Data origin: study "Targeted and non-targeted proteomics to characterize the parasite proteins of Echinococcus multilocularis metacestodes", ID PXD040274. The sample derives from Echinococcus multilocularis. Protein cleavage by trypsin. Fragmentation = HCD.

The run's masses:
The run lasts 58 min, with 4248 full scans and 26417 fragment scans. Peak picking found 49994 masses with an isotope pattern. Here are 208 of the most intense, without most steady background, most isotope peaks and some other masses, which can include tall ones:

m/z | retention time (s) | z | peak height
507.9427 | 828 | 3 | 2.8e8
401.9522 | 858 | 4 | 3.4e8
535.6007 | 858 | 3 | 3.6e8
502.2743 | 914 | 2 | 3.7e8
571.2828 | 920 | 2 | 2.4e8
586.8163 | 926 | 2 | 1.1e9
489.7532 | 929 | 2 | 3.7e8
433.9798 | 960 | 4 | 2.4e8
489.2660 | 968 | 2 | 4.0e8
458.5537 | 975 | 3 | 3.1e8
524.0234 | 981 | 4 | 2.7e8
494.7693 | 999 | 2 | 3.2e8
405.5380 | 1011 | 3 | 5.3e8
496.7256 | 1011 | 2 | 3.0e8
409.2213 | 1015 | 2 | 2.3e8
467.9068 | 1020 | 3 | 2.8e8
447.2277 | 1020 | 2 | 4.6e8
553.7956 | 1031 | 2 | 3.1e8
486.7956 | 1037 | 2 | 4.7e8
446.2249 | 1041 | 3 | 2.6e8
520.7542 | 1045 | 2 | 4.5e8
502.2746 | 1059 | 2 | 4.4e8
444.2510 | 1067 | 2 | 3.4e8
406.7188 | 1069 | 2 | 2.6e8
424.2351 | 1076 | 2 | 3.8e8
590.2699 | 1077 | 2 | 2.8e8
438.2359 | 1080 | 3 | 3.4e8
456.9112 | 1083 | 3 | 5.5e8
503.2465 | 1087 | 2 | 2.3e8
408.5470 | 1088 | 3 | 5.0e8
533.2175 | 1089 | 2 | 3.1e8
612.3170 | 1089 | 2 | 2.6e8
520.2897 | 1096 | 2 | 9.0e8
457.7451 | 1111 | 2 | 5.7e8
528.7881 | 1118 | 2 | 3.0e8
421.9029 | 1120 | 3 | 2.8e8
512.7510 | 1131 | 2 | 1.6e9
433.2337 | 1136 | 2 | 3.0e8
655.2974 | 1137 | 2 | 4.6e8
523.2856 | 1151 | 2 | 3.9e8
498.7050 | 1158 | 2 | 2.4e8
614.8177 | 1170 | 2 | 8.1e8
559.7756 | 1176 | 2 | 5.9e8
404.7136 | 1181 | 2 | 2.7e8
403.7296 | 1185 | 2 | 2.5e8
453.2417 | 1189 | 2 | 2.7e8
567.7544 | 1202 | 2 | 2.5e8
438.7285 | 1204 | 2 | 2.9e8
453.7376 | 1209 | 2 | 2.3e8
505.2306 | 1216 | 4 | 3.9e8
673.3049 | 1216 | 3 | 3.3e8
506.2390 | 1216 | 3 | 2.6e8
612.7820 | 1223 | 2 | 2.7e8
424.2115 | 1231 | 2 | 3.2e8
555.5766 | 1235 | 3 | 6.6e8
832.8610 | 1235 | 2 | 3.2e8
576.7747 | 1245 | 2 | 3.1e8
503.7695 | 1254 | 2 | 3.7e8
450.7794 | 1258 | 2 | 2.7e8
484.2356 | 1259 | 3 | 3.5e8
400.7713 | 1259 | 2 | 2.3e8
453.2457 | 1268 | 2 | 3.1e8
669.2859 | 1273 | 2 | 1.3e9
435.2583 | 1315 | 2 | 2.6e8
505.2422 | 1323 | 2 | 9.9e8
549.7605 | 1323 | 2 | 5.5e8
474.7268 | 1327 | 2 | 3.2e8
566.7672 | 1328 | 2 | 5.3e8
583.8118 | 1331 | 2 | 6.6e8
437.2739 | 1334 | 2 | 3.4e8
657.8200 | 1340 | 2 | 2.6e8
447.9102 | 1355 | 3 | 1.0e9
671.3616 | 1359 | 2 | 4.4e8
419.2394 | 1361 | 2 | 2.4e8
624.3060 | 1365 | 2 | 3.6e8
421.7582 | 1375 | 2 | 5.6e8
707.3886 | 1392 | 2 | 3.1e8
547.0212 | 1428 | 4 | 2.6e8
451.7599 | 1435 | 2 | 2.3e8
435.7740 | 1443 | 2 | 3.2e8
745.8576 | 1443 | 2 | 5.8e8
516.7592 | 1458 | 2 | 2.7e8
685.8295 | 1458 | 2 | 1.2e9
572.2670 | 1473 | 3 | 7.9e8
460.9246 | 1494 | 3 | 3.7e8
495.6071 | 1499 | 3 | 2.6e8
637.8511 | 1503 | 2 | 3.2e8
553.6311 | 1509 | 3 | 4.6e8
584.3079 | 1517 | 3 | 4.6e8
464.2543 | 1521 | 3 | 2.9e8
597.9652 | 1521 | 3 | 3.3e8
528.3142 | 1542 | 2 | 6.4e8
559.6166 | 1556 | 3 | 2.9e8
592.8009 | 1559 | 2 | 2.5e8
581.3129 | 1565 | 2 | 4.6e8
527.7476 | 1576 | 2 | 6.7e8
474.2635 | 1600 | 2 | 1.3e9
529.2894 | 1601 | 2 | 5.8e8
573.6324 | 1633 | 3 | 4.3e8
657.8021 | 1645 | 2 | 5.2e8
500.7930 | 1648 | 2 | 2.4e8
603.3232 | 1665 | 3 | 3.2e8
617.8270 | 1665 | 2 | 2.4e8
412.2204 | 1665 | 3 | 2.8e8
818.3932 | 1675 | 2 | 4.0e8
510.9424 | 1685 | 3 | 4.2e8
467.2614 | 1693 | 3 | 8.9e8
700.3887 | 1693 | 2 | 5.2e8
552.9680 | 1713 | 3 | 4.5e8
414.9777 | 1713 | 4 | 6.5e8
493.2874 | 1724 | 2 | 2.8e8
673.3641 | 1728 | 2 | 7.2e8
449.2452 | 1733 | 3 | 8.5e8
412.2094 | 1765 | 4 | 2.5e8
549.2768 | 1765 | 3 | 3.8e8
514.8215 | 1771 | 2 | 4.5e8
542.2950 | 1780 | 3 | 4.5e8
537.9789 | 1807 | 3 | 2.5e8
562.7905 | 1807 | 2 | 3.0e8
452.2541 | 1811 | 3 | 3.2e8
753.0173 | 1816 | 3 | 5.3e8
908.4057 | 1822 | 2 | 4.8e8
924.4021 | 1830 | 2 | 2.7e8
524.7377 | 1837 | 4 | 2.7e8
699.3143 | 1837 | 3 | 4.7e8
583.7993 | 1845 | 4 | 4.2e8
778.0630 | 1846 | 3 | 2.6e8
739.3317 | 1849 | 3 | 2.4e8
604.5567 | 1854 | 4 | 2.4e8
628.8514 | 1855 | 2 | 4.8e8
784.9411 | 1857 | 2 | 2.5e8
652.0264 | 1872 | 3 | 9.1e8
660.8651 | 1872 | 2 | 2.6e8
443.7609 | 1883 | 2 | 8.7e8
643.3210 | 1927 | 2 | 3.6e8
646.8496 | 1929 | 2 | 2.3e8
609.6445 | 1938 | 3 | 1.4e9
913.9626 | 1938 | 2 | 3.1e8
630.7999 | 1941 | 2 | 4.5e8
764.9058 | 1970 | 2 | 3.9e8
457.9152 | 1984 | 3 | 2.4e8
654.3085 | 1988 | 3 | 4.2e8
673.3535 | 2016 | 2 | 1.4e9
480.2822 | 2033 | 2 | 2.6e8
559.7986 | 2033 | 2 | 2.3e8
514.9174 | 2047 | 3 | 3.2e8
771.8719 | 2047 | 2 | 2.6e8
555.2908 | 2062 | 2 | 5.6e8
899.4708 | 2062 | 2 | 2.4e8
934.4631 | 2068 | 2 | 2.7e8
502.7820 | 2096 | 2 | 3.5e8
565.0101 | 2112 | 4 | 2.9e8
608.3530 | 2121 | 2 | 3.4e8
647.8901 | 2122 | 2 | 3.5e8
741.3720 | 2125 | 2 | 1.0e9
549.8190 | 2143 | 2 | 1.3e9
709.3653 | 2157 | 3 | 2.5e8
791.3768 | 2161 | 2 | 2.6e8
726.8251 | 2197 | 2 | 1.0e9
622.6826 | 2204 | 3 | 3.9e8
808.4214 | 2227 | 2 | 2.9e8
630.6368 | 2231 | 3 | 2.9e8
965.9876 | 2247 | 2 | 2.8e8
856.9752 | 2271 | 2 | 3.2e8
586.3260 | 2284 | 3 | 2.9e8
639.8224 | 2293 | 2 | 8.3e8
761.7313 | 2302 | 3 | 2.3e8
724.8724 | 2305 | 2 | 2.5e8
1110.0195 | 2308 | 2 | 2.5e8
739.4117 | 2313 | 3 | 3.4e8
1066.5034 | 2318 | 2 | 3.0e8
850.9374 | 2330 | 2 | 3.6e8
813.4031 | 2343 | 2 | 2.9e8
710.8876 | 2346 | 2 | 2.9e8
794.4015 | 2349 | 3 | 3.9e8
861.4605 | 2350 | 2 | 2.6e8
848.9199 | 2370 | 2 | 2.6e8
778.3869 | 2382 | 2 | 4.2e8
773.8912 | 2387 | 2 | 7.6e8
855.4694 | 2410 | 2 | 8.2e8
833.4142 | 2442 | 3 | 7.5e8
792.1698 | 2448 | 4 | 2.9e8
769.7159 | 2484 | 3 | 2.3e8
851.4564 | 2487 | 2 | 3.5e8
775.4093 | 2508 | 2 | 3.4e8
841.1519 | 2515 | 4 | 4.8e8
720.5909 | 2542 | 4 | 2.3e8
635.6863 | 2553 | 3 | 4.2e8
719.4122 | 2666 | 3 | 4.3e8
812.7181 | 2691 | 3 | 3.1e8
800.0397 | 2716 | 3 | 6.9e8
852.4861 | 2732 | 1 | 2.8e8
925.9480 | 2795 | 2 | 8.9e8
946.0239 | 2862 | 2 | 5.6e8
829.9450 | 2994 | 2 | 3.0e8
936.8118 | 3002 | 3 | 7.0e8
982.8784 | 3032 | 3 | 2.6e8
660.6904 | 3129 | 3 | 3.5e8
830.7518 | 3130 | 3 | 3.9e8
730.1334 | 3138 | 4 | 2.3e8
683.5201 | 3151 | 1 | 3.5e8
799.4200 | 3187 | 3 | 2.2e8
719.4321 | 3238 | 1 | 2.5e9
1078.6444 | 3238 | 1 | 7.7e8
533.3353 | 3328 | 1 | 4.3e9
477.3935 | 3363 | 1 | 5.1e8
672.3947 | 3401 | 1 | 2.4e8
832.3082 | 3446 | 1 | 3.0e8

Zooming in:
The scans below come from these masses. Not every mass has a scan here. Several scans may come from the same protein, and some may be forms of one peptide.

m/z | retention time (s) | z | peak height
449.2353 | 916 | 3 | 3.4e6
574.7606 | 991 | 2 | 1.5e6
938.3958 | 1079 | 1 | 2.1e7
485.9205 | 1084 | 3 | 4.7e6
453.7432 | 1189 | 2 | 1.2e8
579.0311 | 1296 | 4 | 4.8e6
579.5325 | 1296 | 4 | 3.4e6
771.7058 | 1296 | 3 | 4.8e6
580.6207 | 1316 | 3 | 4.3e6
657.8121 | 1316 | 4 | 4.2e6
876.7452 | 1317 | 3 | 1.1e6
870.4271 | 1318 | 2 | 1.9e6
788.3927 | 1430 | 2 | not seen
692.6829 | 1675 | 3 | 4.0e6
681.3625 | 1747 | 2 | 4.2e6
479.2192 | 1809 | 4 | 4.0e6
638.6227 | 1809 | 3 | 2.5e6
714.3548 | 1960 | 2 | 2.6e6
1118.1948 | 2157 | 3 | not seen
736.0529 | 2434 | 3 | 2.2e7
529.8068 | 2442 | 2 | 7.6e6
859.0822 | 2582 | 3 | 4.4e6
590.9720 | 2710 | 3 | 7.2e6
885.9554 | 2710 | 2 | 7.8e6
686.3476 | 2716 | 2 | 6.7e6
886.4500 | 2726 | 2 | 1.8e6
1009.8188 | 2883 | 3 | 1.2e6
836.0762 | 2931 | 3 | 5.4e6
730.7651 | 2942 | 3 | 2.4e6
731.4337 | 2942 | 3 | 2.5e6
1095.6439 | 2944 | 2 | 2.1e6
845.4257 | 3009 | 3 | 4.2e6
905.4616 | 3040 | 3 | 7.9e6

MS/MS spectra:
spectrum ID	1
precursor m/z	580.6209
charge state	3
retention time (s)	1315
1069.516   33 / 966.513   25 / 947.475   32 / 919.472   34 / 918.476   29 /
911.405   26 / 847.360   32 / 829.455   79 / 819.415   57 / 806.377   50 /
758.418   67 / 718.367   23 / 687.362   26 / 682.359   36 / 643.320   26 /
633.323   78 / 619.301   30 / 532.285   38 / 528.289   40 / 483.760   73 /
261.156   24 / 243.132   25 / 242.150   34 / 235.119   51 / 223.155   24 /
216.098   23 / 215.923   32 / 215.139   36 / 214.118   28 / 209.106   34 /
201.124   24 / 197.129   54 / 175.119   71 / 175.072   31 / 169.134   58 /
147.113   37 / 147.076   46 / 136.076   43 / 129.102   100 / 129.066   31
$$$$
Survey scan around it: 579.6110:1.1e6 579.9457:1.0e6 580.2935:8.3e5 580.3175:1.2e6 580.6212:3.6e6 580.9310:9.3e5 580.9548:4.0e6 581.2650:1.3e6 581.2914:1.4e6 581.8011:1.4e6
Labelled peaks: y1-H2O 129.102, a2 147.076, y1 147.113, b2 175.072, y2 261.156, y11++ 633.323, y6 682.359, y9 1069.516
Interpretation: SSQATPVNSWHNGLNK
Confidence: 90%
From: Tetratricopeptide repeat protein 39B (EmuJ_000096700, A0A087VYC3)

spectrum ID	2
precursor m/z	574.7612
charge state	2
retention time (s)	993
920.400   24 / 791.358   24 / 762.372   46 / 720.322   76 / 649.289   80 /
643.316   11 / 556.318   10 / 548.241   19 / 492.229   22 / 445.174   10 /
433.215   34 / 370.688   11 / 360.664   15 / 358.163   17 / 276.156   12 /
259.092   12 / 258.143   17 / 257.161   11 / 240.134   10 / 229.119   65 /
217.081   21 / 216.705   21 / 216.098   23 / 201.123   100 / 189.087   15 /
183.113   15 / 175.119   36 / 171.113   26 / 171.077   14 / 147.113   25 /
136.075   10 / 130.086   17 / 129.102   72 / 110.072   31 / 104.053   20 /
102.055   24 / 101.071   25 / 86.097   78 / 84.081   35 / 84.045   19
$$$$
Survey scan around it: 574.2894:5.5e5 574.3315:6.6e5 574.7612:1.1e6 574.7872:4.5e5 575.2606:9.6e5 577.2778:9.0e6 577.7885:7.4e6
Labelled peaks: imm. E-H2O 84.045, imm. K-NH3 84.081, imm. E 102.055, imm. M 104.053, y1-H2O 129.102, y1-NH3 130.086, y1 147.113, a2 201.123, b2 229.119, y2-H2O 258.143, y2 276.156, b3 358.163, y6++ 360.664, int. PMSE 445.174, y4 492.229, y6 720.322, y7 791.358, y8 920.400
Interpretation: VEEAPMSEEK
Confidence: 99%
From: Pre-mRNA-processing factor 17 (EmuJ_000188400, A0A087W0B8)

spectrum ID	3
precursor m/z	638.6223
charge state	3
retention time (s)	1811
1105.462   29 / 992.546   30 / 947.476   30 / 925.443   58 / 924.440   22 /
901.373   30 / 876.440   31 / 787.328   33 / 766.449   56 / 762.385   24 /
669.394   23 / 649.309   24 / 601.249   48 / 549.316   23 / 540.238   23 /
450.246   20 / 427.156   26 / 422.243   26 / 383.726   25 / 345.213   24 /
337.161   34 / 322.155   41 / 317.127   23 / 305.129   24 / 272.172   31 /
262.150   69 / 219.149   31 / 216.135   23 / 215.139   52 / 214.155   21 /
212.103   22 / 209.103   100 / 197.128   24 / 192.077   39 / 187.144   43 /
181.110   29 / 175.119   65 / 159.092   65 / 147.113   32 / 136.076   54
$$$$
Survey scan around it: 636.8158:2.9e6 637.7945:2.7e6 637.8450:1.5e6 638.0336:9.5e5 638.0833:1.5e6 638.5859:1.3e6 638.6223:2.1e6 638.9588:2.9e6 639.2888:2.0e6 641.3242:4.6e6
Labelled peaks: imm. W 159.092, y1 175.119, a2 181.110, b2 209.103, b3 337.161, b4 450.246, b5 549.316, y4 601.249, y5 787.328, y6 901.373, y8 1105.462
Interpretation: AHQLVMEGFNWC[Carbamidomethyl]HER
Confidence: 99%
From: Serine/threonine-protein phosphatase (EmuJ_001106500, A0A068YEU6)

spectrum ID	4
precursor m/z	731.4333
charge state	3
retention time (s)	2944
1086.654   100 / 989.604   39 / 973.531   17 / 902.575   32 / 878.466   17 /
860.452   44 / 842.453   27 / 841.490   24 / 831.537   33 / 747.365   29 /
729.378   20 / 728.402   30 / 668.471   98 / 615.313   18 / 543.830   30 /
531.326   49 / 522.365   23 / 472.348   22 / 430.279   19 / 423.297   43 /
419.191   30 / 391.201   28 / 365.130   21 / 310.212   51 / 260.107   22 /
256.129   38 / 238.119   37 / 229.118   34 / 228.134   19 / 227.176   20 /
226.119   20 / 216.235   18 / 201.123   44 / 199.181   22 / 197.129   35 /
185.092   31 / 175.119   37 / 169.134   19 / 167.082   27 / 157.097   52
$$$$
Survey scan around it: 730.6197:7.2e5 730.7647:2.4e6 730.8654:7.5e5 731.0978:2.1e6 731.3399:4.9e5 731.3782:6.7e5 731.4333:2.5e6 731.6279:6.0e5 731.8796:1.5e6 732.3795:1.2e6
Labelled peaks: b2 157.097, int. PS-H2O 167.082, int. PV-CO 169.134, int. PS 185.092, int. PV 197.129, int. II-CO 199.181, int. SL 201.123, b3-H2O 226.119, int. II 227.176, int. PSA-H2O 238.119, int. PSA 256.129, int. PVL 310.212, int. PSAY 419.191, int. PVLL 423.297, y4 472.348, int. PVLLV 522.365, y10++ 543.830, int. PSAYPV 615.313, y6 668.471, b8-H2O 747.365, y7 831.537, b9-H2O 860.452, b9 878.466, y8 902.575, b10-H2O 973.531, y9 989.604, y10 1086.654
Interpretation: VGSLGYTSIILPSAYPVLLVK as its M+2 isotope
Confidence: 90%
From: Long-chain-fatty-acid--CoA ligase (EmuJ_000080700, A0A087VY16)

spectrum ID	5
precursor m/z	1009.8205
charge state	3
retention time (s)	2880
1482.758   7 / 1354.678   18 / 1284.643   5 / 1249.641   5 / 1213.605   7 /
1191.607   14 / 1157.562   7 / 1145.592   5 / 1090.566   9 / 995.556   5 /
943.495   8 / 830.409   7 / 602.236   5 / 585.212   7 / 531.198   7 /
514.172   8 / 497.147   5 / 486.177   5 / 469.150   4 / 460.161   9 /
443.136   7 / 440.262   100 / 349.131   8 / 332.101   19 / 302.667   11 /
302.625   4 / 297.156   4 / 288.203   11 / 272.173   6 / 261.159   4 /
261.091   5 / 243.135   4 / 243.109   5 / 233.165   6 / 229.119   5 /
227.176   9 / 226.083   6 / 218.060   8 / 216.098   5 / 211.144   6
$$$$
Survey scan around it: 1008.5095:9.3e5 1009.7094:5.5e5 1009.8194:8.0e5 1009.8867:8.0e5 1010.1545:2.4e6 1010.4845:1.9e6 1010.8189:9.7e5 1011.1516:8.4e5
Labelled peaks: b2 218.060, int. LD 229.119, int. FL-CO 233.165, int. NQ 243.109, int. EL 243.135, int. ME 261.091, int. FL 261.159, y2 272.173, b3 332.101, y4 440.262, b4-NH3 443.136, b4 460.161, b5-NH3 514.172, b5 531.198, b6-NH3 585.212, b6 602.236, y7 830.409, y8 943.495, y9 1090.566, y10 1191.607, y20++ 1213.605, y22++ 1284.643, y11 1354.678, y12 1482.758
Interpretation: C[Carbamidomethyl]GNQAAIMELDDNLKYTFLQFDPAPR
Confidence: 99%
From: Serine/threonine-protein phosphatase (EmuJ_001106500, A0A068YEU6)

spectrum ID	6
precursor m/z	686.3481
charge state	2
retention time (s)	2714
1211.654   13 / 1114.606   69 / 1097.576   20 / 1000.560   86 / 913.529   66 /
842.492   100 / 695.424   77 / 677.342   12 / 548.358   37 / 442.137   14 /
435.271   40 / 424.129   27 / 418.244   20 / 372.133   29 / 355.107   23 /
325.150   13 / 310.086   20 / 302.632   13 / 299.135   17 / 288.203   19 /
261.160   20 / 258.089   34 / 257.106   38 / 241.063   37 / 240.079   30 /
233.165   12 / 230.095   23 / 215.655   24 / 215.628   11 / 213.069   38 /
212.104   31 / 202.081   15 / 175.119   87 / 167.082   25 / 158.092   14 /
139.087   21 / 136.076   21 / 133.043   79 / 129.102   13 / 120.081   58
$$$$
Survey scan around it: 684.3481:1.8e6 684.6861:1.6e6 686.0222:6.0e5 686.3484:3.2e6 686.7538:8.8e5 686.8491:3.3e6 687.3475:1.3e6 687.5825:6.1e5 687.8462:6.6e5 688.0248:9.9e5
Labelled peaks: imm. F 120.081, a1 133.043, y1-NH3 158.092, y1 175.119, int. NS 202.081, int. PN 212.104, a2 230.095, int. FL-CO 233.165, b2-H2O 240.079, b2 258.089, int. FL 261.160, y2 288.203, int. PNS 299.135, b3-NH3 355.107, b3 372.133, y3-NH3 418.244, y3 435.271, b4-NH3 442.137, y4 548.358, precursor-H2O++ 677.342, y5 695.424, y6 842.492, y7 913.529, y8 1000.560, y9-NH3 1097.576, y9 1114.606, y10 1211.654
Interpretation: C[Carbamidomethyl]PNSAFFLFLR
Confidence: 99%
From: Tetratricopeptide repeat protein 39B (EmuJ_000096700, A0A087VYC3)

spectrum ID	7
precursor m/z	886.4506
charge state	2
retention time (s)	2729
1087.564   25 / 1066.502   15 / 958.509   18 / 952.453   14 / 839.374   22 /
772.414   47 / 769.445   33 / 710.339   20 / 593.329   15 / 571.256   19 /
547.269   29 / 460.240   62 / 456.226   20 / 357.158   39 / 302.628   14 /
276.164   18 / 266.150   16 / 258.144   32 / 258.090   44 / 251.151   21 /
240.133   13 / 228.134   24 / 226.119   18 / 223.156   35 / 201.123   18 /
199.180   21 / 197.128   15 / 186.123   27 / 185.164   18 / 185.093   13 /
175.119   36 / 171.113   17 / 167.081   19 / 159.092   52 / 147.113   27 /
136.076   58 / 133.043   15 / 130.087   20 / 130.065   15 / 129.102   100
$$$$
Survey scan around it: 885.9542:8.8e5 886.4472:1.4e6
Labelled peaks: y1 175.119, y6 772.414, y8 958.509, y9 1087.564
Interpretation: N[Deamidated]VEDLLESVPQMIQR
Confidence: 40%
From: Tetratricopeptide repeat protein 39B (EmuJ_000096700, A0A087VYC3), if the peptide is right

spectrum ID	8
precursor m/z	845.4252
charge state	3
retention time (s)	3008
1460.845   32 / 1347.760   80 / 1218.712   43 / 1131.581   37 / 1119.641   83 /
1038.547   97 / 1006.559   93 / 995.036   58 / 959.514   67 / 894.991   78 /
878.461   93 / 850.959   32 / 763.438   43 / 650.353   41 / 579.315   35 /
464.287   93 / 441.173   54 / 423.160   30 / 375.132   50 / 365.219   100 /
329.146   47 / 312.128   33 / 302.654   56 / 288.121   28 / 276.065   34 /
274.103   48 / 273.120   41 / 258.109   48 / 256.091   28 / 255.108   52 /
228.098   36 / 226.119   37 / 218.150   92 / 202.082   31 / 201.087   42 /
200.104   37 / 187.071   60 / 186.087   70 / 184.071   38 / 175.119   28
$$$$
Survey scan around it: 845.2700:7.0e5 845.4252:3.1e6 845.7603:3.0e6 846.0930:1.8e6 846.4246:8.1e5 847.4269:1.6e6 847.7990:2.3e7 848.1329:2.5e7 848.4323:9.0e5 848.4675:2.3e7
Labelled peaks: int. GGS-H2O 184.071, b3 186.087, int. GE 187.071, int. AQ 200.104, int. AE 201.087, int. GGS 202.082, y2 218.150, b4-H2O 255.108, int. SGE-H2O 256.091, int. QE 258.109, b4 273.120, int. SGE 274.103, int. ESA 288.121, b5-H2O 312.128, int. EAQ 329.146, y3 365.219, b6-H2O 441.173, y4 464.287, y5 579.315, y6 650.353, y7 763.438, y15-NH3++ 850.959, y8 878.461, y16++ 894.991, y17++ 959.514, y18++ 995.036, y9 1006.559, y19++ 1038.547, y10 1119.641, y21++ 1131.581, y11 1218.712, y12 1347.760, y13 1460.845
Interpretation: AGGSGESAEAQEIEVLKDLADVFAK
Confidence: 99%
From: Long-chain-fatty-acid--CoA ligase (EmuJ_000080700, A0A087VY16)

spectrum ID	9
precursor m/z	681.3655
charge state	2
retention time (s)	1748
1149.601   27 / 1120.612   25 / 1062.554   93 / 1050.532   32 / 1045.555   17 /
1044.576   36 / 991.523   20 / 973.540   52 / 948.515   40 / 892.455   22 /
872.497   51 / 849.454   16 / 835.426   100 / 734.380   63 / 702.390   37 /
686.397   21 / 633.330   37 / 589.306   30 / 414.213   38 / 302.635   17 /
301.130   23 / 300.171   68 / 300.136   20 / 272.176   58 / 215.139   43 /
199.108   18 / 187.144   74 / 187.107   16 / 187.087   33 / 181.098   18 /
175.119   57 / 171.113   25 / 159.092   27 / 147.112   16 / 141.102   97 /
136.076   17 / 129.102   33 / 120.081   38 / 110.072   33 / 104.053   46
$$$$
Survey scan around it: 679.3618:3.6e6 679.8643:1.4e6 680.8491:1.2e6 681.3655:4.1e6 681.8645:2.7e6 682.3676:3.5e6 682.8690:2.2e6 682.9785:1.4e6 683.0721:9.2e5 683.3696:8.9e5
Labelled peaks: imm. M 104.053, y1 175.119, b2 187.107, b3-H2O 300.136, y5 589.306, y6 702.390, y8 872.497, y9 973.540, y10 1044.576
Interpretation: VSMATGLINSNVR
Confidence: 98%
From: Long-chain-fatty-acid--CoA ligase (EmuJ_000080700, A0A087VY16)
Likely co-fragmented peptide: LWNLTTGQTATR, 2+, precursor 681.36. Ions: b2 300.171, b3 414.213, y6 633.330, y7 734.380, y8 835.426, y9 948.515, y10 1062.554

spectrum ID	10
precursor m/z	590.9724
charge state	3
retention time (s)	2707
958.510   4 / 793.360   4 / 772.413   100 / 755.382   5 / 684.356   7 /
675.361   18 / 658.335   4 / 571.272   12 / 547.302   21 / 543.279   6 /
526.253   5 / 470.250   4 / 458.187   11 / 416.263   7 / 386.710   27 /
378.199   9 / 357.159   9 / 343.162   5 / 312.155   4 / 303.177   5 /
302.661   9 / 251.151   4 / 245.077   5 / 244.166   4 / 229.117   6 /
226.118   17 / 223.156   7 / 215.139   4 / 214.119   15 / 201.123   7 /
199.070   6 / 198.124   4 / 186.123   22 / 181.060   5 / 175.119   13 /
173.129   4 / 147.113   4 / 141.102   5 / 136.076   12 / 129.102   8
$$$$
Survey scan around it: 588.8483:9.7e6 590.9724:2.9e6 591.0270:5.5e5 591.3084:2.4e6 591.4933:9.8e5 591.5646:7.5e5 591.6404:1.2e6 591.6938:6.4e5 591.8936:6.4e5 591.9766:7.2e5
Labelled peaks: y1 175.119, a2 186.123, int. PQ-CO 198.124, int. VE-CO 201.123, b2 214.119, int. PQ 226.118, int. VE 229.117, int. ED 245.077, y2 303.177, b3 343.162, int. PQM 357.159, y6-NH3++ 378.199, y6++ 386.710, y3 416.263, b4 458.187, a5 543.279, y4 547.302, b5 571.272, y5-NH3 658.335, y5 675.361, b6 684.356, y6-NH3 755.382, y6 772.413, y8 958.510
Interpretation: NVEDLLESVPQMIQR
Confidence: 99%
From: Tetratricopeptide repeat protein 39B (EmuJ_000096700, A0A087VYC3)

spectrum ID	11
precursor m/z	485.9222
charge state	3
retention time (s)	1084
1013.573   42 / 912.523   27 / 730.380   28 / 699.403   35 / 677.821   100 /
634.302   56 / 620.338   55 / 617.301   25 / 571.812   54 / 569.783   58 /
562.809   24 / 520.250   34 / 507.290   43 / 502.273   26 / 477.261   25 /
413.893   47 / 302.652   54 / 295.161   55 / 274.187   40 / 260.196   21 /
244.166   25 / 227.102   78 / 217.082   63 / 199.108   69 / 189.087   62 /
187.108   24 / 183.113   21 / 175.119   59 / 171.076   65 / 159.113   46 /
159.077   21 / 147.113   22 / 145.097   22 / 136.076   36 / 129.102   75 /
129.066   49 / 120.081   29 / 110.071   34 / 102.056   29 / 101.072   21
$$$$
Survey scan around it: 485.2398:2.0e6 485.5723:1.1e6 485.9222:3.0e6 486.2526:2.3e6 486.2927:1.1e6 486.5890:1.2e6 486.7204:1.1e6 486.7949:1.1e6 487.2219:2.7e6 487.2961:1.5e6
Labelled peaks: imm. E 102.056, y1-H2O 129.102, y1 147.113, a2 189.087, b2 217.082, y2 244.166, y11+++ 413.893, y9++ 507.290, y10-H2O++ 562.809, y10++ 571.812, y11++ 620.338, y8 912.523, y9 1013.573
Interpretation: TDPETGEVIRNPK
Confidence: 90%
From: Long-chain-fatty-acid--CoA ligase (EmuJ_000080700, A0A087VY16)

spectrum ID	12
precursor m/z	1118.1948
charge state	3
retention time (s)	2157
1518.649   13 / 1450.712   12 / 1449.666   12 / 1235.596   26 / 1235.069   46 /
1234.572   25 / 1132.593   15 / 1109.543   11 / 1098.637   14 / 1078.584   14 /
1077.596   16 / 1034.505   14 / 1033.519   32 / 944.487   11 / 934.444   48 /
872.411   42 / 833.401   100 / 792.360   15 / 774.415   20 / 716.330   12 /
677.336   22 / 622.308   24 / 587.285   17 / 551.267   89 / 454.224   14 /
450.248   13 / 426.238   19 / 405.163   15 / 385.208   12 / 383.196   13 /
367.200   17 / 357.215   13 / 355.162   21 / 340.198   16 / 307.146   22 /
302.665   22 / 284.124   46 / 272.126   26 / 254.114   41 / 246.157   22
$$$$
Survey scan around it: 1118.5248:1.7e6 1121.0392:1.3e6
Labelled peaks: b3 284.124, b4 355.162, a5 426.238, b5 454.224, y5 677.336, y6 792.360, y22++ 1234.572, y22++ iso1 1235.069, y26++ 1449.666, y13 1518.649
Interpretation: APDAVTDTLPVGTQRPVDVADDNPDDLEEMR as its M+1 isotope
Confidence: 60%
From: Hypothetical transcript (A0A087W213), if the peptide is right

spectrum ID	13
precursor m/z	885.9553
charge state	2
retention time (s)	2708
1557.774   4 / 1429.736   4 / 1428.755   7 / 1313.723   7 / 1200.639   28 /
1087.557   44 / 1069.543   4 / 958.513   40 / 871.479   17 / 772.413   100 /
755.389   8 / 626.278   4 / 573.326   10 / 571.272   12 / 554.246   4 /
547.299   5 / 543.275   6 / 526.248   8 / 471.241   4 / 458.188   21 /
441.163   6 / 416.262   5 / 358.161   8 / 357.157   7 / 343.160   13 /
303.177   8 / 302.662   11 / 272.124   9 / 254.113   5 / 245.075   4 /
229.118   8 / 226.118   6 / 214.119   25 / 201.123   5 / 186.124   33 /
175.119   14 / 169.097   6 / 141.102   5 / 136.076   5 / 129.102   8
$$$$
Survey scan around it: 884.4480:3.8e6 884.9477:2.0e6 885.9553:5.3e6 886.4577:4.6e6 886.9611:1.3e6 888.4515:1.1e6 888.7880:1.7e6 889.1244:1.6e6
Same neutral mass as scan 10, at another charge and at about the same time. Recurring here: scan 10's b4, b5, y1, y2, y3, y4, y6 and y8.
Labelled peaks: y1 175.119, a2 186.124, int. VE-CO 201.123, b2 214.119, int. PQ 226.118, int. VE 229.118, int. ED 245.075, y2 303.177, b3 343.160, int. PQM 357.157, int. EDL 358.161, y3 416.262, b4-NH3 441.163, b4 458.188, int. EDLL 471.241, a5 543.275, y4 547.299, b5-NH3 554.246, b5 571.272, y6-NH3 755.389, y6 772.413, y7 871.479, y8 958.513, y9-H2O 1069.543, y9 1087.557, y10 1200.639, y11 1313.723, y12 1428.755
Interpretation: NVEDLLESVPQMIQR
Confidence: 99%
From: Tetratricopeptide repeat protein 39B (EmuJ_000096700, A0A087VYC3)

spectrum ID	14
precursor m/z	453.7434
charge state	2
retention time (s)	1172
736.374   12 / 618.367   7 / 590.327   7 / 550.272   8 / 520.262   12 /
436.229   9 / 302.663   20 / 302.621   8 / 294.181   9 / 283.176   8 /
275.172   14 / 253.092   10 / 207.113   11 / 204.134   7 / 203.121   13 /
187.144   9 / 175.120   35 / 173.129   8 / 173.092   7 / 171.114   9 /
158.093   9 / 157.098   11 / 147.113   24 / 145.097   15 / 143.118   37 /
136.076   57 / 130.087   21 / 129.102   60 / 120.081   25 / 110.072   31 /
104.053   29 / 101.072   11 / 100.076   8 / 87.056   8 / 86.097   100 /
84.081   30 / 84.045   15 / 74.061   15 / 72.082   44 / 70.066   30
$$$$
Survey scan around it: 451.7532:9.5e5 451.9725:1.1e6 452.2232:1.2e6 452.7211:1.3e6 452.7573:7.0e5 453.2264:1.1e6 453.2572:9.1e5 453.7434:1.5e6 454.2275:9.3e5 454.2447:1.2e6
Labelled peaks: imm. V 72.082, imm. T 74.061, imm. K-NH3 84.081, imm. L/I 86.097, imm. M 104.053, y1-H2O 129.102, y1-NH3 130.087, a2 145.097, y1 147.113, b2 173.092, y2 204.134, y3 275.172, y6 618.367
Interpretation: ATDVMLAGK as its M+1 isotope
Confidence: 80%
From: Adenosylhomocysteinase (EmuJ_000076900, A0A087VXV3), if the peptide is right

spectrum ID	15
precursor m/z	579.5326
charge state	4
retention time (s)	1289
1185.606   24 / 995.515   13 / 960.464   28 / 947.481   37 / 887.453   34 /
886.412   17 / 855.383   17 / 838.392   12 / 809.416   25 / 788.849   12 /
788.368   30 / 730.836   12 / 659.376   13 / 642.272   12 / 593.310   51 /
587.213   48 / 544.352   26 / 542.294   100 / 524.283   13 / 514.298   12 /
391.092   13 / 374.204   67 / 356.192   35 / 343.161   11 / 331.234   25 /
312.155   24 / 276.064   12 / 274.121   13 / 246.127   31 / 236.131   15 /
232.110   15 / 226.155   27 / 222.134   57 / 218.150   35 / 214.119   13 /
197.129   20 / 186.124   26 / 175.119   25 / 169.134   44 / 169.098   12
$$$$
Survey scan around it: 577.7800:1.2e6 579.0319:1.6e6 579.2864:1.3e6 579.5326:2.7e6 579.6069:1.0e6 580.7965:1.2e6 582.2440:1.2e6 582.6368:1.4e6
Labelled peaks: int. PA 169.098, int. PV-CO 169.134, int. PV 197.129, int. GGV 214.119, y2 218.150, int. PK 226.155, b5++ 236.131, int. DC[Carbamidomethyl] 276.064, int. PVD 312.155, y3 331.234, int. ASSP 343.161, b4-H2O 356.192, b4 374.204, int. DC[Carbamidomethyl]D 391.092, a6 514.298, b6-H2O 524.283, b6 542.294, y6 544.352, int. PVDC[Carbamidomethyl]D 587.213, y12++ 593.310, int. PKDDAD 642.272, y7 659.376, y14++ 730.836, y17++ 886.412, y10 960.464, y12 1185.606
Interpretation: KASSPAPVDC[Carbamidomethyl]DPKDDADGGVLAK as its M+2 isotope
Confidence: 90%
From: Tetratricopeptide repeat protein 39B (EmuJ_000096700, A0A087VYC3)

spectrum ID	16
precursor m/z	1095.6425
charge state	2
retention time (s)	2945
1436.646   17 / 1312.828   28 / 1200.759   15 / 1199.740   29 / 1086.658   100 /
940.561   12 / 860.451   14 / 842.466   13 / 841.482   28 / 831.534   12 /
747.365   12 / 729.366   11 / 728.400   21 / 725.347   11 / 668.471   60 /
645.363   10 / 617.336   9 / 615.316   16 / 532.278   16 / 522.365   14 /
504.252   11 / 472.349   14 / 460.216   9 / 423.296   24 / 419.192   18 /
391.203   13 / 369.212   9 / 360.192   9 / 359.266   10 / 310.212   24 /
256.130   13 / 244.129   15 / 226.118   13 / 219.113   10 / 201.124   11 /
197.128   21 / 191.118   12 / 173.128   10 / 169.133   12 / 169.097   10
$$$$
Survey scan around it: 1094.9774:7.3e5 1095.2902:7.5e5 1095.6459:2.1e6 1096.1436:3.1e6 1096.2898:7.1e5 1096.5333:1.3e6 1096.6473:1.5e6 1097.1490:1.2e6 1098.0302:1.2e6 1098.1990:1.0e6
Labelled peaks: int. PV-CO 169.133, int. SL-CO 173.128, int. PV 197.128, int. SL 201.124, b3-H2O 226.118, b3 244.129, int. PSA 256.130, int. PVL 310.212, y3 359.266, int. YPV 360.192, int. LPSA 369.212, int. PSAY 419.192, int. PVLL 423.296, y4 472.349, int. PVLLV 522.365, int. PSAYPV 615.316, y6 668.471, b8-H2O 747.365, y7 831.534, b9-H2O 860.451, y10 1086.658, y11 1199.740, y12 1312.828
Interpretation: VGSLGYTSIILPSAYPVLLVK
Confidence: 90%
From: Long-chain-fatty-acid--CoA ligase (EmuJ_000080700, A0A087VY16)

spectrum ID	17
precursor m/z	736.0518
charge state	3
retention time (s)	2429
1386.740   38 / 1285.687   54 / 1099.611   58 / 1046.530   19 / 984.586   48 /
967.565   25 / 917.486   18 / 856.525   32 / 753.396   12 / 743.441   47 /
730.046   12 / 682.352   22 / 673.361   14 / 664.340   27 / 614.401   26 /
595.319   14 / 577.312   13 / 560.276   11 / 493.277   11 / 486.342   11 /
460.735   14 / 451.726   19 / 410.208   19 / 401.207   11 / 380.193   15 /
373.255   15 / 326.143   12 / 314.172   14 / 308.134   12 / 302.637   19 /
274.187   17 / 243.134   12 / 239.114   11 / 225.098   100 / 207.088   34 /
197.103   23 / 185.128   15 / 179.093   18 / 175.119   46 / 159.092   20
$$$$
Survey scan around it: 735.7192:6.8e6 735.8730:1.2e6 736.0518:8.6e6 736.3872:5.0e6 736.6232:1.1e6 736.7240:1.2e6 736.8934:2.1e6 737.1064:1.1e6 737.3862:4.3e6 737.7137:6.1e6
Labelled peaks: nothing assigned
Interpretation: no confident match
A peptide near this m/z would explain some peaks: IAELEMLLQQER, 2+, precursor 736.89. Ions: y1 175.119, b2 185.128, b3 314.172, y4 560.276, y5 673.361, y7 917.486, y8 1046.530

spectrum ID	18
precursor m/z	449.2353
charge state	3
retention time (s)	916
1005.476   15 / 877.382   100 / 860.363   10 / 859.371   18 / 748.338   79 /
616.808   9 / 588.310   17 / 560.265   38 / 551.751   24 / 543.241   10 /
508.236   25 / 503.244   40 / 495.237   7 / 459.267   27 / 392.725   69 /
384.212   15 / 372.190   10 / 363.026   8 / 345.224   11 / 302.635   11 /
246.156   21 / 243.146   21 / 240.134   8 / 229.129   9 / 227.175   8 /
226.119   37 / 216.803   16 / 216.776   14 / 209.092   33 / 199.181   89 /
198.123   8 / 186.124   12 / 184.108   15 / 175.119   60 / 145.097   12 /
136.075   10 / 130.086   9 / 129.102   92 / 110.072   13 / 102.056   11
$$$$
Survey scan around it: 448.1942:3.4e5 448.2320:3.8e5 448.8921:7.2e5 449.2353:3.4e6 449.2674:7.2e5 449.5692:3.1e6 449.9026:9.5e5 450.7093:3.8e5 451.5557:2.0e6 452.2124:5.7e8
Labelled peaks: imm. E 102.056, y1 175.119, a2 199.181, b2 227.175, y2-NH3 229.129, int. NK 243.146, y2 246.156, y3 345.224, int. NKE 372.190, y4 459.267, y8++ 503.244, y9-NH3++ 551.751, y9++ 560.265, y5 588.310, y10++ 616.808, y6 748.338, y7-H2O 859.371, y7-NH3 860.363, y7 877.382, y8 1005.476
Interpretation: IINKEC[Carbamidomethyl]ENVAR
Confidence: 99%
From: Eukaryotic translation initiation factor 2A (EmuJ_000525500, A0A068Y727)

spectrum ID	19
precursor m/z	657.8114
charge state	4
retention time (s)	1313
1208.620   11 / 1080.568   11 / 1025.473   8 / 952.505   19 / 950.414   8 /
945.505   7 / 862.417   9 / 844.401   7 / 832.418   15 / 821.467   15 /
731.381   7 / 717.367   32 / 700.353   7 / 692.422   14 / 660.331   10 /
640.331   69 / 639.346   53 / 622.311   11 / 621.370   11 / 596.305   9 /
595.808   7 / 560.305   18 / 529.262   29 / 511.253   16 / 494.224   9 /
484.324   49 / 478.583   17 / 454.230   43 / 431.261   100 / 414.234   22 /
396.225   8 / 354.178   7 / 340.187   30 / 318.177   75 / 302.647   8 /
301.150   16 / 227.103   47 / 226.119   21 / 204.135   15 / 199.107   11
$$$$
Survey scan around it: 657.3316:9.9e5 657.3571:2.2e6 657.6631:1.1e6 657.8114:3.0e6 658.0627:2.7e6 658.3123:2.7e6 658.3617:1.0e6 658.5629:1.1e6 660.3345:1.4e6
Labelled peaks: y8+++ 318.177, int. PQQ 354.178, y12+++ 478.583, y4 484.324, y10-H2O++ 595.808, y10-NH3++ 596.305, y11-NH3++ 660.331, y6 692.422, y12++ 717.367, y7 821.467, y14++ 832.418, y8 952.505, y9 1080.568, y10 1208.620
Interpretation: GNSGPEHSAQETPQQQMEAHPVIR
Confidence: 90%
From: Cleavage stimulation factor 50 kDa subunit (EmuJ_000392300, A0A068Y2T9)

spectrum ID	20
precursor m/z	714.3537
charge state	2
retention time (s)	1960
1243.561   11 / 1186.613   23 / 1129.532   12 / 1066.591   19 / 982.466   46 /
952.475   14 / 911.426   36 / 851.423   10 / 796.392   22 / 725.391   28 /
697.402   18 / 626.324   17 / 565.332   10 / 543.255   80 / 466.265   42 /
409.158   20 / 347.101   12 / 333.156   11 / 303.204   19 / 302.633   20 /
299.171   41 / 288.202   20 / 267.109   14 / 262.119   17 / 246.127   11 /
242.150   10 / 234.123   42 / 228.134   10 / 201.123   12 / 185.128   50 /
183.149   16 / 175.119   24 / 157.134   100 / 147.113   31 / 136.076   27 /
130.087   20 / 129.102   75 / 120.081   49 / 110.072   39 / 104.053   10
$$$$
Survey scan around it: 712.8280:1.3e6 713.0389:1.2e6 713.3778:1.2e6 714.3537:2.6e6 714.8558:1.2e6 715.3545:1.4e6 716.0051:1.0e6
Labelled peaks: imm. F 120.081, y1-H2O 129.102, y1-NH3 130.087, imm. Y 136.076, y1 147.113, a2 157.134, b2 185.128, int. IN 228.134, int. NF-CO 234.123, int. NF 262.119, b3 299.171, y3 303.204, int. NFA 333.156, int. ADC[Carbamidomethyl] 347.101, y4 466.265, y5 565.332, y7 796.392, y8 911.426, y9 982.466, y10 1129.532, y11 1243.561
Interpretation: AINFADC[Carbamidomethyl]AVYGVK
Confidence: 99%
From: Long-chain-fatty-acid--CoA ligase (EmuJ_000080700, A0A087VY16)

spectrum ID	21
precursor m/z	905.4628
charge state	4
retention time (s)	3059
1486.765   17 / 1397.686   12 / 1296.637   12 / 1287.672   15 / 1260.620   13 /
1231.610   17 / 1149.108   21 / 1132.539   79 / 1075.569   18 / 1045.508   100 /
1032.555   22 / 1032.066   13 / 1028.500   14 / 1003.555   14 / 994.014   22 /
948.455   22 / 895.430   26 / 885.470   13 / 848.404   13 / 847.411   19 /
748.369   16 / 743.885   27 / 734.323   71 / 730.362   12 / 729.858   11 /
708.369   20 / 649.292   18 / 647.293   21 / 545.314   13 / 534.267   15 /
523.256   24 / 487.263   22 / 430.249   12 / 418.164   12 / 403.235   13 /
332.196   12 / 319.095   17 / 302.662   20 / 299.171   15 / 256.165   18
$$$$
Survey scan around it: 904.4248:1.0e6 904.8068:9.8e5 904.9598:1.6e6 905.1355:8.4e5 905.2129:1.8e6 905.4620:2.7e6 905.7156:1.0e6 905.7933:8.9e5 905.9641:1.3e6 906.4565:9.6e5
Labelled peaks: int. AIA 256.165, int. AIN 299.171, y5 487.263, y10++ 523.256, y6 647.293, b12++ 708.369, y7 734.323, b13++ 743.885, y8 847.411, y9 948.455, y10 1045.508, y11 1132.539, y12 1231.610, b11 1287.672, b13 1486.765
Interpretation: LIISQLFHDGYQAIAINLMNEVSPTISC[Carbamidomethyl]GPSAR as its M+3 isotope
Confidence: 50%
Lower-ranked matches: LIISQLFHDGYQAIAIN[Deamidated]LMNEVSPTISC[Carbamidomethyl]GPSAR as its M+2 isotope [25%]; LIISQLFHDGYQAIAINLMN[Deamidated]EVSPTISC[Carbamidomethyl]GPSAR as its M+2 isotope [15%]
Either deamidation, or the instrument picked a heavier isotope.
From: Cleavage stimulation factor 50 kDa subunit (EmuJ_000392300, A0A068Y2T9)

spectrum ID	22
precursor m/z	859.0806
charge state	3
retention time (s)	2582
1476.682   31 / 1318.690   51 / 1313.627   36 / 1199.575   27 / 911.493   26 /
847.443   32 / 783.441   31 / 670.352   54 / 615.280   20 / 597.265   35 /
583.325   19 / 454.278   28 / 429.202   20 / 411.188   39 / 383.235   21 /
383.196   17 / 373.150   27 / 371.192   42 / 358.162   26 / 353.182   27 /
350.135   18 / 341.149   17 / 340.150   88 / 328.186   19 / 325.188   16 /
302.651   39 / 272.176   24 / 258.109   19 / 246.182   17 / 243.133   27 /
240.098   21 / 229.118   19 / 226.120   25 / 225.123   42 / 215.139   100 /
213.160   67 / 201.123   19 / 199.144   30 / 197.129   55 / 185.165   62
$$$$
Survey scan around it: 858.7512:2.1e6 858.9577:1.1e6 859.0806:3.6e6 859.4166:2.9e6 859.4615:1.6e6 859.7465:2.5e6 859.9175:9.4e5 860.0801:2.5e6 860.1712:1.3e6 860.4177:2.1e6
Labelled peaks: int. LS 201.123, a2 215.139, b2-H2O 225.123, int. LD 229.118, int. EQ-H2O 240.098, b2 243.133, y2 246.182, int. EQ 258.109, b3-H2O 340.150, int. IEQ-H2O 353.182, b3 358.162, int. IEQ 371.192, int. DAW 373.150, y3 383.235, b4-H2O 411.188, b4 429.202, y4 454.278, y5 583.325, b5-H2O 597.265, b5 615.280, y6 670.352, y7 783.441, y8 911.493, y10 1199.575, y11 1313.627, y12 1476.682
Interpretation: ELDAWIEQLYNC[Carbamidomethyl]QQLSEAHVK as its M+1 isotope
Confidence: 98%
From: Serine/threonine-protein phosphatase (EmuJ_001106500, A0A068YEU6)

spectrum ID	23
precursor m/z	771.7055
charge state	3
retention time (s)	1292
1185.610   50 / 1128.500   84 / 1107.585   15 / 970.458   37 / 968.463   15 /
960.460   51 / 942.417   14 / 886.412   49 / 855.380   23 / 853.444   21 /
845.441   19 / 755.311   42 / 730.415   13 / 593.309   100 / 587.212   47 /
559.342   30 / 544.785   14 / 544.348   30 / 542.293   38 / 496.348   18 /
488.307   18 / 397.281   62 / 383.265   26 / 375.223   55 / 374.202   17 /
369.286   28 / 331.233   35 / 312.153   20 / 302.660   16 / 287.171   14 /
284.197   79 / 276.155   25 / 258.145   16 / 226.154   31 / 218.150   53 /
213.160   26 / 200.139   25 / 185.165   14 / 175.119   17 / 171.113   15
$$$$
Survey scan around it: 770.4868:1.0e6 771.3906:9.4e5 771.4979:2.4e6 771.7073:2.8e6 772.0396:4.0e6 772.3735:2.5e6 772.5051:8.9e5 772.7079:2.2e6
Labelled peaks: int. VL-CO 185.165, b2 200.139, int. VL 213.160, y2 218.150, int. PK 226.154, int. VLA 284.197, b3 287.171, int. PVD 312.153, y3 331.233, b4 374.202, b6 542.293, y6 544.348, y11++ 544.785, int. PVDC[Carbamidomethyl]D 587.212, y12++ 593.309, y8 730.415, y9 845.441, b9 853.444, y17++ 886.412, b19++ 942.417, y10 960.460, y19++ 970.458, b11 1128.500, y12 1185.610
Interpretation: KASSPAPVDC[Carbamidomethyl]DPKDDADGGVLAK
Confidence: 99%
From: Tetratricopeptide repeat protein 39B (EmuJ_000096700, A0A087VYC3)

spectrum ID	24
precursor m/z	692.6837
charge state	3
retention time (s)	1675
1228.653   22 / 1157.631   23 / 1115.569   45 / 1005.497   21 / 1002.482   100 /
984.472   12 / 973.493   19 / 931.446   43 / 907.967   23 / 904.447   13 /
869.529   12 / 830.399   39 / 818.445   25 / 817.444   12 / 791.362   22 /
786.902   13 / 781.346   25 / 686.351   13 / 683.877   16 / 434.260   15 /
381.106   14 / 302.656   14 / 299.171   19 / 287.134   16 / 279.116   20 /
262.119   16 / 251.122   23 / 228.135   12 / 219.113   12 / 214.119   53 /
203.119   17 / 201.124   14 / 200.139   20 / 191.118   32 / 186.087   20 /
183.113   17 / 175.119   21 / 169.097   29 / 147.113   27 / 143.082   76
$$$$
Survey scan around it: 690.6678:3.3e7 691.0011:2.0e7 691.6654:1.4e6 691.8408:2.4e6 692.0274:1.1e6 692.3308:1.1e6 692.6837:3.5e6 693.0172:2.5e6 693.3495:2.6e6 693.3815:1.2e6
Labelled peaks: b2 143.082, y1 147.113, int. SI-H2O 183.113, int. GQ 186.087, int. AF-CO 191.118, int. SI 201.124, b3 214.119, int. AF 219.113, int. FN 262.119, int. TGQ 287.134, int. GQL 299.171, y4 434.260, y6 686.351, y8 830.399, y9 931.446, y10-H2O 984.472, y10 1002.482, y11 1115.569, y12 1228.653
Interpretation: AAAFNSTGQLIATGSHDSSIK
Confidence: 99%
From: Cleavage stimulation factor 50 kDa subunit (EmuJ_000392300, A0A068Y2T9)

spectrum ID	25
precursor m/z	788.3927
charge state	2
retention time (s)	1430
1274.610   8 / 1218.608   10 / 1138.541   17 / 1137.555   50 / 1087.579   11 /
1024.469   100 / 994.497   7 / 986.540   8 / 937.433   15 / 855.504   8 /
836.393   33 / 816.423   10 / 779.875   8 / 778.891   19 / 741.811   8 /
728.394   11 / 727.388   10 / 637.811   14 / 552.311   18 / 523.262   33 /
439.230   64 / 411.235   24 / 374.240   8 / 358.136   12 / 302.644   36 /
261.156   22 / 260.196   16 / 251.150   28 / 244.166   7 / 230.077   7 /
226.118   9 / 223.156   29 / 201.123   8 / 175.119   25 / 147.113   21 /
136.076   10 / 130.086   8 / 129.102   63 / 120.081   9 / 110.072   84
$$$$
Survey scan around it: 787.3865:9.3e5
Labelled peaks: imm. H 110.072, imm. Y 136.076, y1 175.119, int. IS 201.123, int. LH-CO 223.156, int. LH 251.150, a4 411.235, b4 439.230, y4 523.262, b5 552.311, y11++ 637.811, precursor-NH3++ 779.875, y7 836.393, y8 937.433, y9 1024.469, y10 1137.555, y11 1274.610
Interpretation: STLHISTPTDYQGR
Confidence: 99%
From: Pre-mRNA-processing factor 17 (EmuJ_000188400, A0A087W0B8)

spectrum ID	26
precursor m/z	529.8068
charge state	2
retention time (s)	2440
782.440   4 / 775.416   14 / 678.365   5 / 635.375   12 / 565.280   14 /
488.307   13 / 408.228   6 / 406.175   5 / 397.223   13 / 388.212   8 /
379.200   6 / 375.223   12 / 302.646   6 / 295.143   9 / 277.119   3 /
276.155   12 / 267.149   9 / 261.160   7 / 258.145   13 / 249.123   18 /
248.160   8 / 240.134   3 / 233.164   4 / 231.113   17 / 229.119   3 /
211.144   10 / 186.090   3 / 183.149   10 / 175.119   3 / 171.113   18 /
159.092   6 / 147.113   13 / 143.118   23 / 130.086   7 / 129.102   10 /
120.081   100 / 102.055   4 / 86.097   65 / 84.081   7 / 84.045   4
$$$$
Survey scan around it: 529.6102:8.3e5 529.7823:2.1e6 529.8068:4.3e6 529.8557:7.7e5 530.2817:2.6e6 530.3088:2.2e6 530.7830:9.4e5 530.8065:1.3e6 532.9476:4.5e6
Labelled peaks: imm. K-NH3 84.081, imm. L/I 86.097, y1-H2O 129.102, y1-NH3 130.086, a2 143.118, y1 147.113, imm. W 159.092, b2 171.113, y2 248.160, y3 379.200, y6++ 388.212, int. PIW 397.223, y4 565.280, y5 678.365, y6 775.416
Interpretation: GLLPIWMTK
Confidence: 99%
From: Tetratricopeptide repeat protein 39B (EmuJ_000096700, A0A087VYC3)
Likely co-fragmented peptide: EFFFLVEK, 2+, precursor 529.78. Ions: y2 276.155, b2 277.119, y3 375.223, y4 488.307, y5 635.375, y6 782.440

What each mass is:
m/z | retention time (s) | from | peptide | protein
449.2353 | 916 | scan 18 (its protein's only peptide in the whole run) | IINKEC[Carbamidomethyl]ENVAR | Eukaryotic translation initiation factor 2A (A0A068Y727) (rests on one peptide)
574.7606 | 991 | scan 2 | VEEAPMSEEK | Pre-mRNA-processing factor 17 (A0A087W0B8)
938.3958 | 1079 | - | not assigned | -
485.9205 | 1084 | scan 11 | TDPETGEVIRNPK | Long-chain-fatty-acid--CoA ligase (A0A087VY16)
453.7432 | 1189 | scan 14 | ATDVMLAGK as its M+1 isotope (uncertain) | Adenosylhomocysteinase (A0A087VXV3), if the peptide is right
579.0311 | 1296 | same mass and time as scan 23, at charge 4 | KASSPAPVDC[Carbamidomethyl]DPKDDADGGVLAK | Tetratricopeptide repeat protein 39B (A0A087VYC3)
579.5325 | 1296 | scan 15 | KASSPAPVDC[Carbamidomethyl]DPKDDADGGVLAK as its M+2 isotope | Tetratricopeptide repeat protein 39B (A0A087VYC3)
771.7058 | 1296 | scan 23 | KASSPAPVDC[Carbamidomethyl]DPKDDADGGVLAK | Tetratricopeptide repeat protein 39B (A0A087VYC3)
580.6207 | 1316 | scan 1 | SSQATPVNSWHNGLNK | Tetratricopeptide repeat protein 39B (A0A087VYC3)
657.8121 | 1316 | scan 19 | GNSGPEHSAQETPQQQMEAHPVIR | Cleavage stimulation factor 50 kDa subunit (A0A068Y2T9)
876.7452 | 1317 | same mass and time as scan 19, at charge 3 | GNSGPEHSAQETPQQQMEAHPVIR | Cleavage stimulation factor 50 kDa subunit (A0A068Y2T9)
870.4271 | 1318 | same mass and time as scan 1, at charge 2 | SSQATPVNSWHNGLNK | Tetratricopeptide repeat protein 39B (A0A087VYC3)
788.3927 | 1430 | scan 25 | STLHISTPTDYQGR | Pre-mRNA-processing factor 17 (A0A087W0B8)
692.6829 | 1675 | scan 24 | AAAFNSTGQLIATGSHDSSIK | Cleavage stimulation factor 50 kDa subunit (A0A068Y2T9)
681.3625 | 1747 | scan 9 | VSMATGLINSNVR | Long-chain-fatty-acid--CoA ligase (A0A087VY16)
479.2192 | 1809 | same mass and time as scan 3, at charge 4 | AHQLVMEGFNWC[Carbamidomethyl]HER | Serine/threonine-protein phosphatase (A0A068YEU6)
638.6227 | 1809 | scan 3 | AHQLVMEGFNWC[Carbamidomethyl]HER | Serine/threonine-protein phosphatase (A0A068YEU6)
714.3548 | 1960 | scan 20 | AINFADC[Carbamidomethyl]AVYGVK | Long-chain-fatty-acid--CoA ligase (A0A087VY16)
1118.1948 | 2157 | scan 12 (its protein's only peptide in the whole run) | APDAVTDTLPVGTQRPVDVADDNPDDLEEMR as its M+1 isotope (uncertain) | Hypothetical transcript (A0A087W213), if the peptide is right (rests on one peptide)
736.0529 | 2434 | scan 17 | not assigned | -
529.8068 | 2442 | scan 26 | GLLPIWMTK | Tetratricopeptide repeat protein 39B (A0A087VYC3)
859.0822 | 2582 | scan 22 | ELDAWIEQLYNC[Carbamidomethyl]QQLSEAHVK as its M+1 isotope | Serine/threonine-protein phosphatase (A0A068YEU6)
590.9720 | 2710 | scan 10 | NVEDLLESVPQMIQR | Tetratricopeptide repeat protein 39B (A0A087VYC3)
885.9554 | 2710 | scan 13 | NVEDLLESVPQMIQR | Tetratricopeptide repeat protein 39B (A0A087VYC3)
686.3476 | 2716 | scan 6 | C[Carbamidomethyl]PNSAFFLFLR | Tetratricopeptide repeat protein 39B (A0A087VYC3)
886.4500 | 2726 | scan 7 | N[Deamidated]VEDLLESVPQMIQR (only a guess) | Tetratricopeptide repeat protein 39B (A0A087VYC3), if the peptide is right
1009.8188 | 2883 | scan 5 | C[Carbamidomethyl]GNQAAIMELDDNLKYTFLQFDPAPR | Serine/threonine-protein phosphatase (A0A068YEU6)
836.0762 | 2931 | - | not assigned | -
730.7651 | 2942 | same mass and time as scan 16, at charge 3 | VGSLGYTSIILPSAYPVLLVK | Long-chain-fatty-acid--CoA ligase (A0A087VY16)
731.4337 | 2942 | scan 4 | VGSLGYTSIILPSAYPVLLVK as its M+2 isotope | Long-chain-fatty-acid--CoA ligase (A0A087VY16)
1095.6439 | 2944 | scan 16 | VGSLGYTSIILPSAYPVLLVK | Long-chain-fatty-acid--CoA ligase (A0A087VY16)
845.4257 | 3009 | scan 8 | AGGSGESAEAQEIEVLKDLADVFAK | Long-chain-fatty-acid--CoA ligase (A0A087VY16)
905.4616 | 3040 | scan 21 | LIISQLFHDGYQAIAINLMNEVSPTISC[Carbamidomethyl]GPSAR as its M+3 isotope (uncertain) | Cleavage stimulation factor 50 kDa subunit (A0A068Y2T9)

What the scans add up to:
- Scans 1, 6, 10, 13, 15, 23 and 26: 5 peptides of Tetratricopeptide repeat protein 39B (EmuJ_000096700, A0A087VYC3). These scans cover residues 277-296, 393-430 and 612-627 of its 675 residues. Scan 7 may belong here too.
- Scans 2 and 25: 2 peptides of Pre-mRNA-processing factor 17 (EmuJ_000188400, A0A087W0B8). These scans cover residues 209-232 of its 561 residues.
- Scans 3, 5 and 22: 3 peptides of Serine/threonine-protein phosphatase (EmuJ_001106500, A0A068YEU6). These scans cover residues 11-31, 242-256 and 271-296 of its 311 residues.
- Scans 4, 8, 9, 11, 16 and 20: 5 peptides of Long-chain-fatty-acid--CoA ligase (EmuJ_000080700, A0A087VY16). These scans cover residues 154-166, 419-452, 548-560 and 590-614 of its 715 residues.
- Scans 19, 21 and 24: 3 peptides of Cleavage stimulation factor 50 kDa subunit (EmuJ_000392300, A0A068Y2T9). These scans cover residues 12-44, 109-129 and 140-163 of its 429 residues.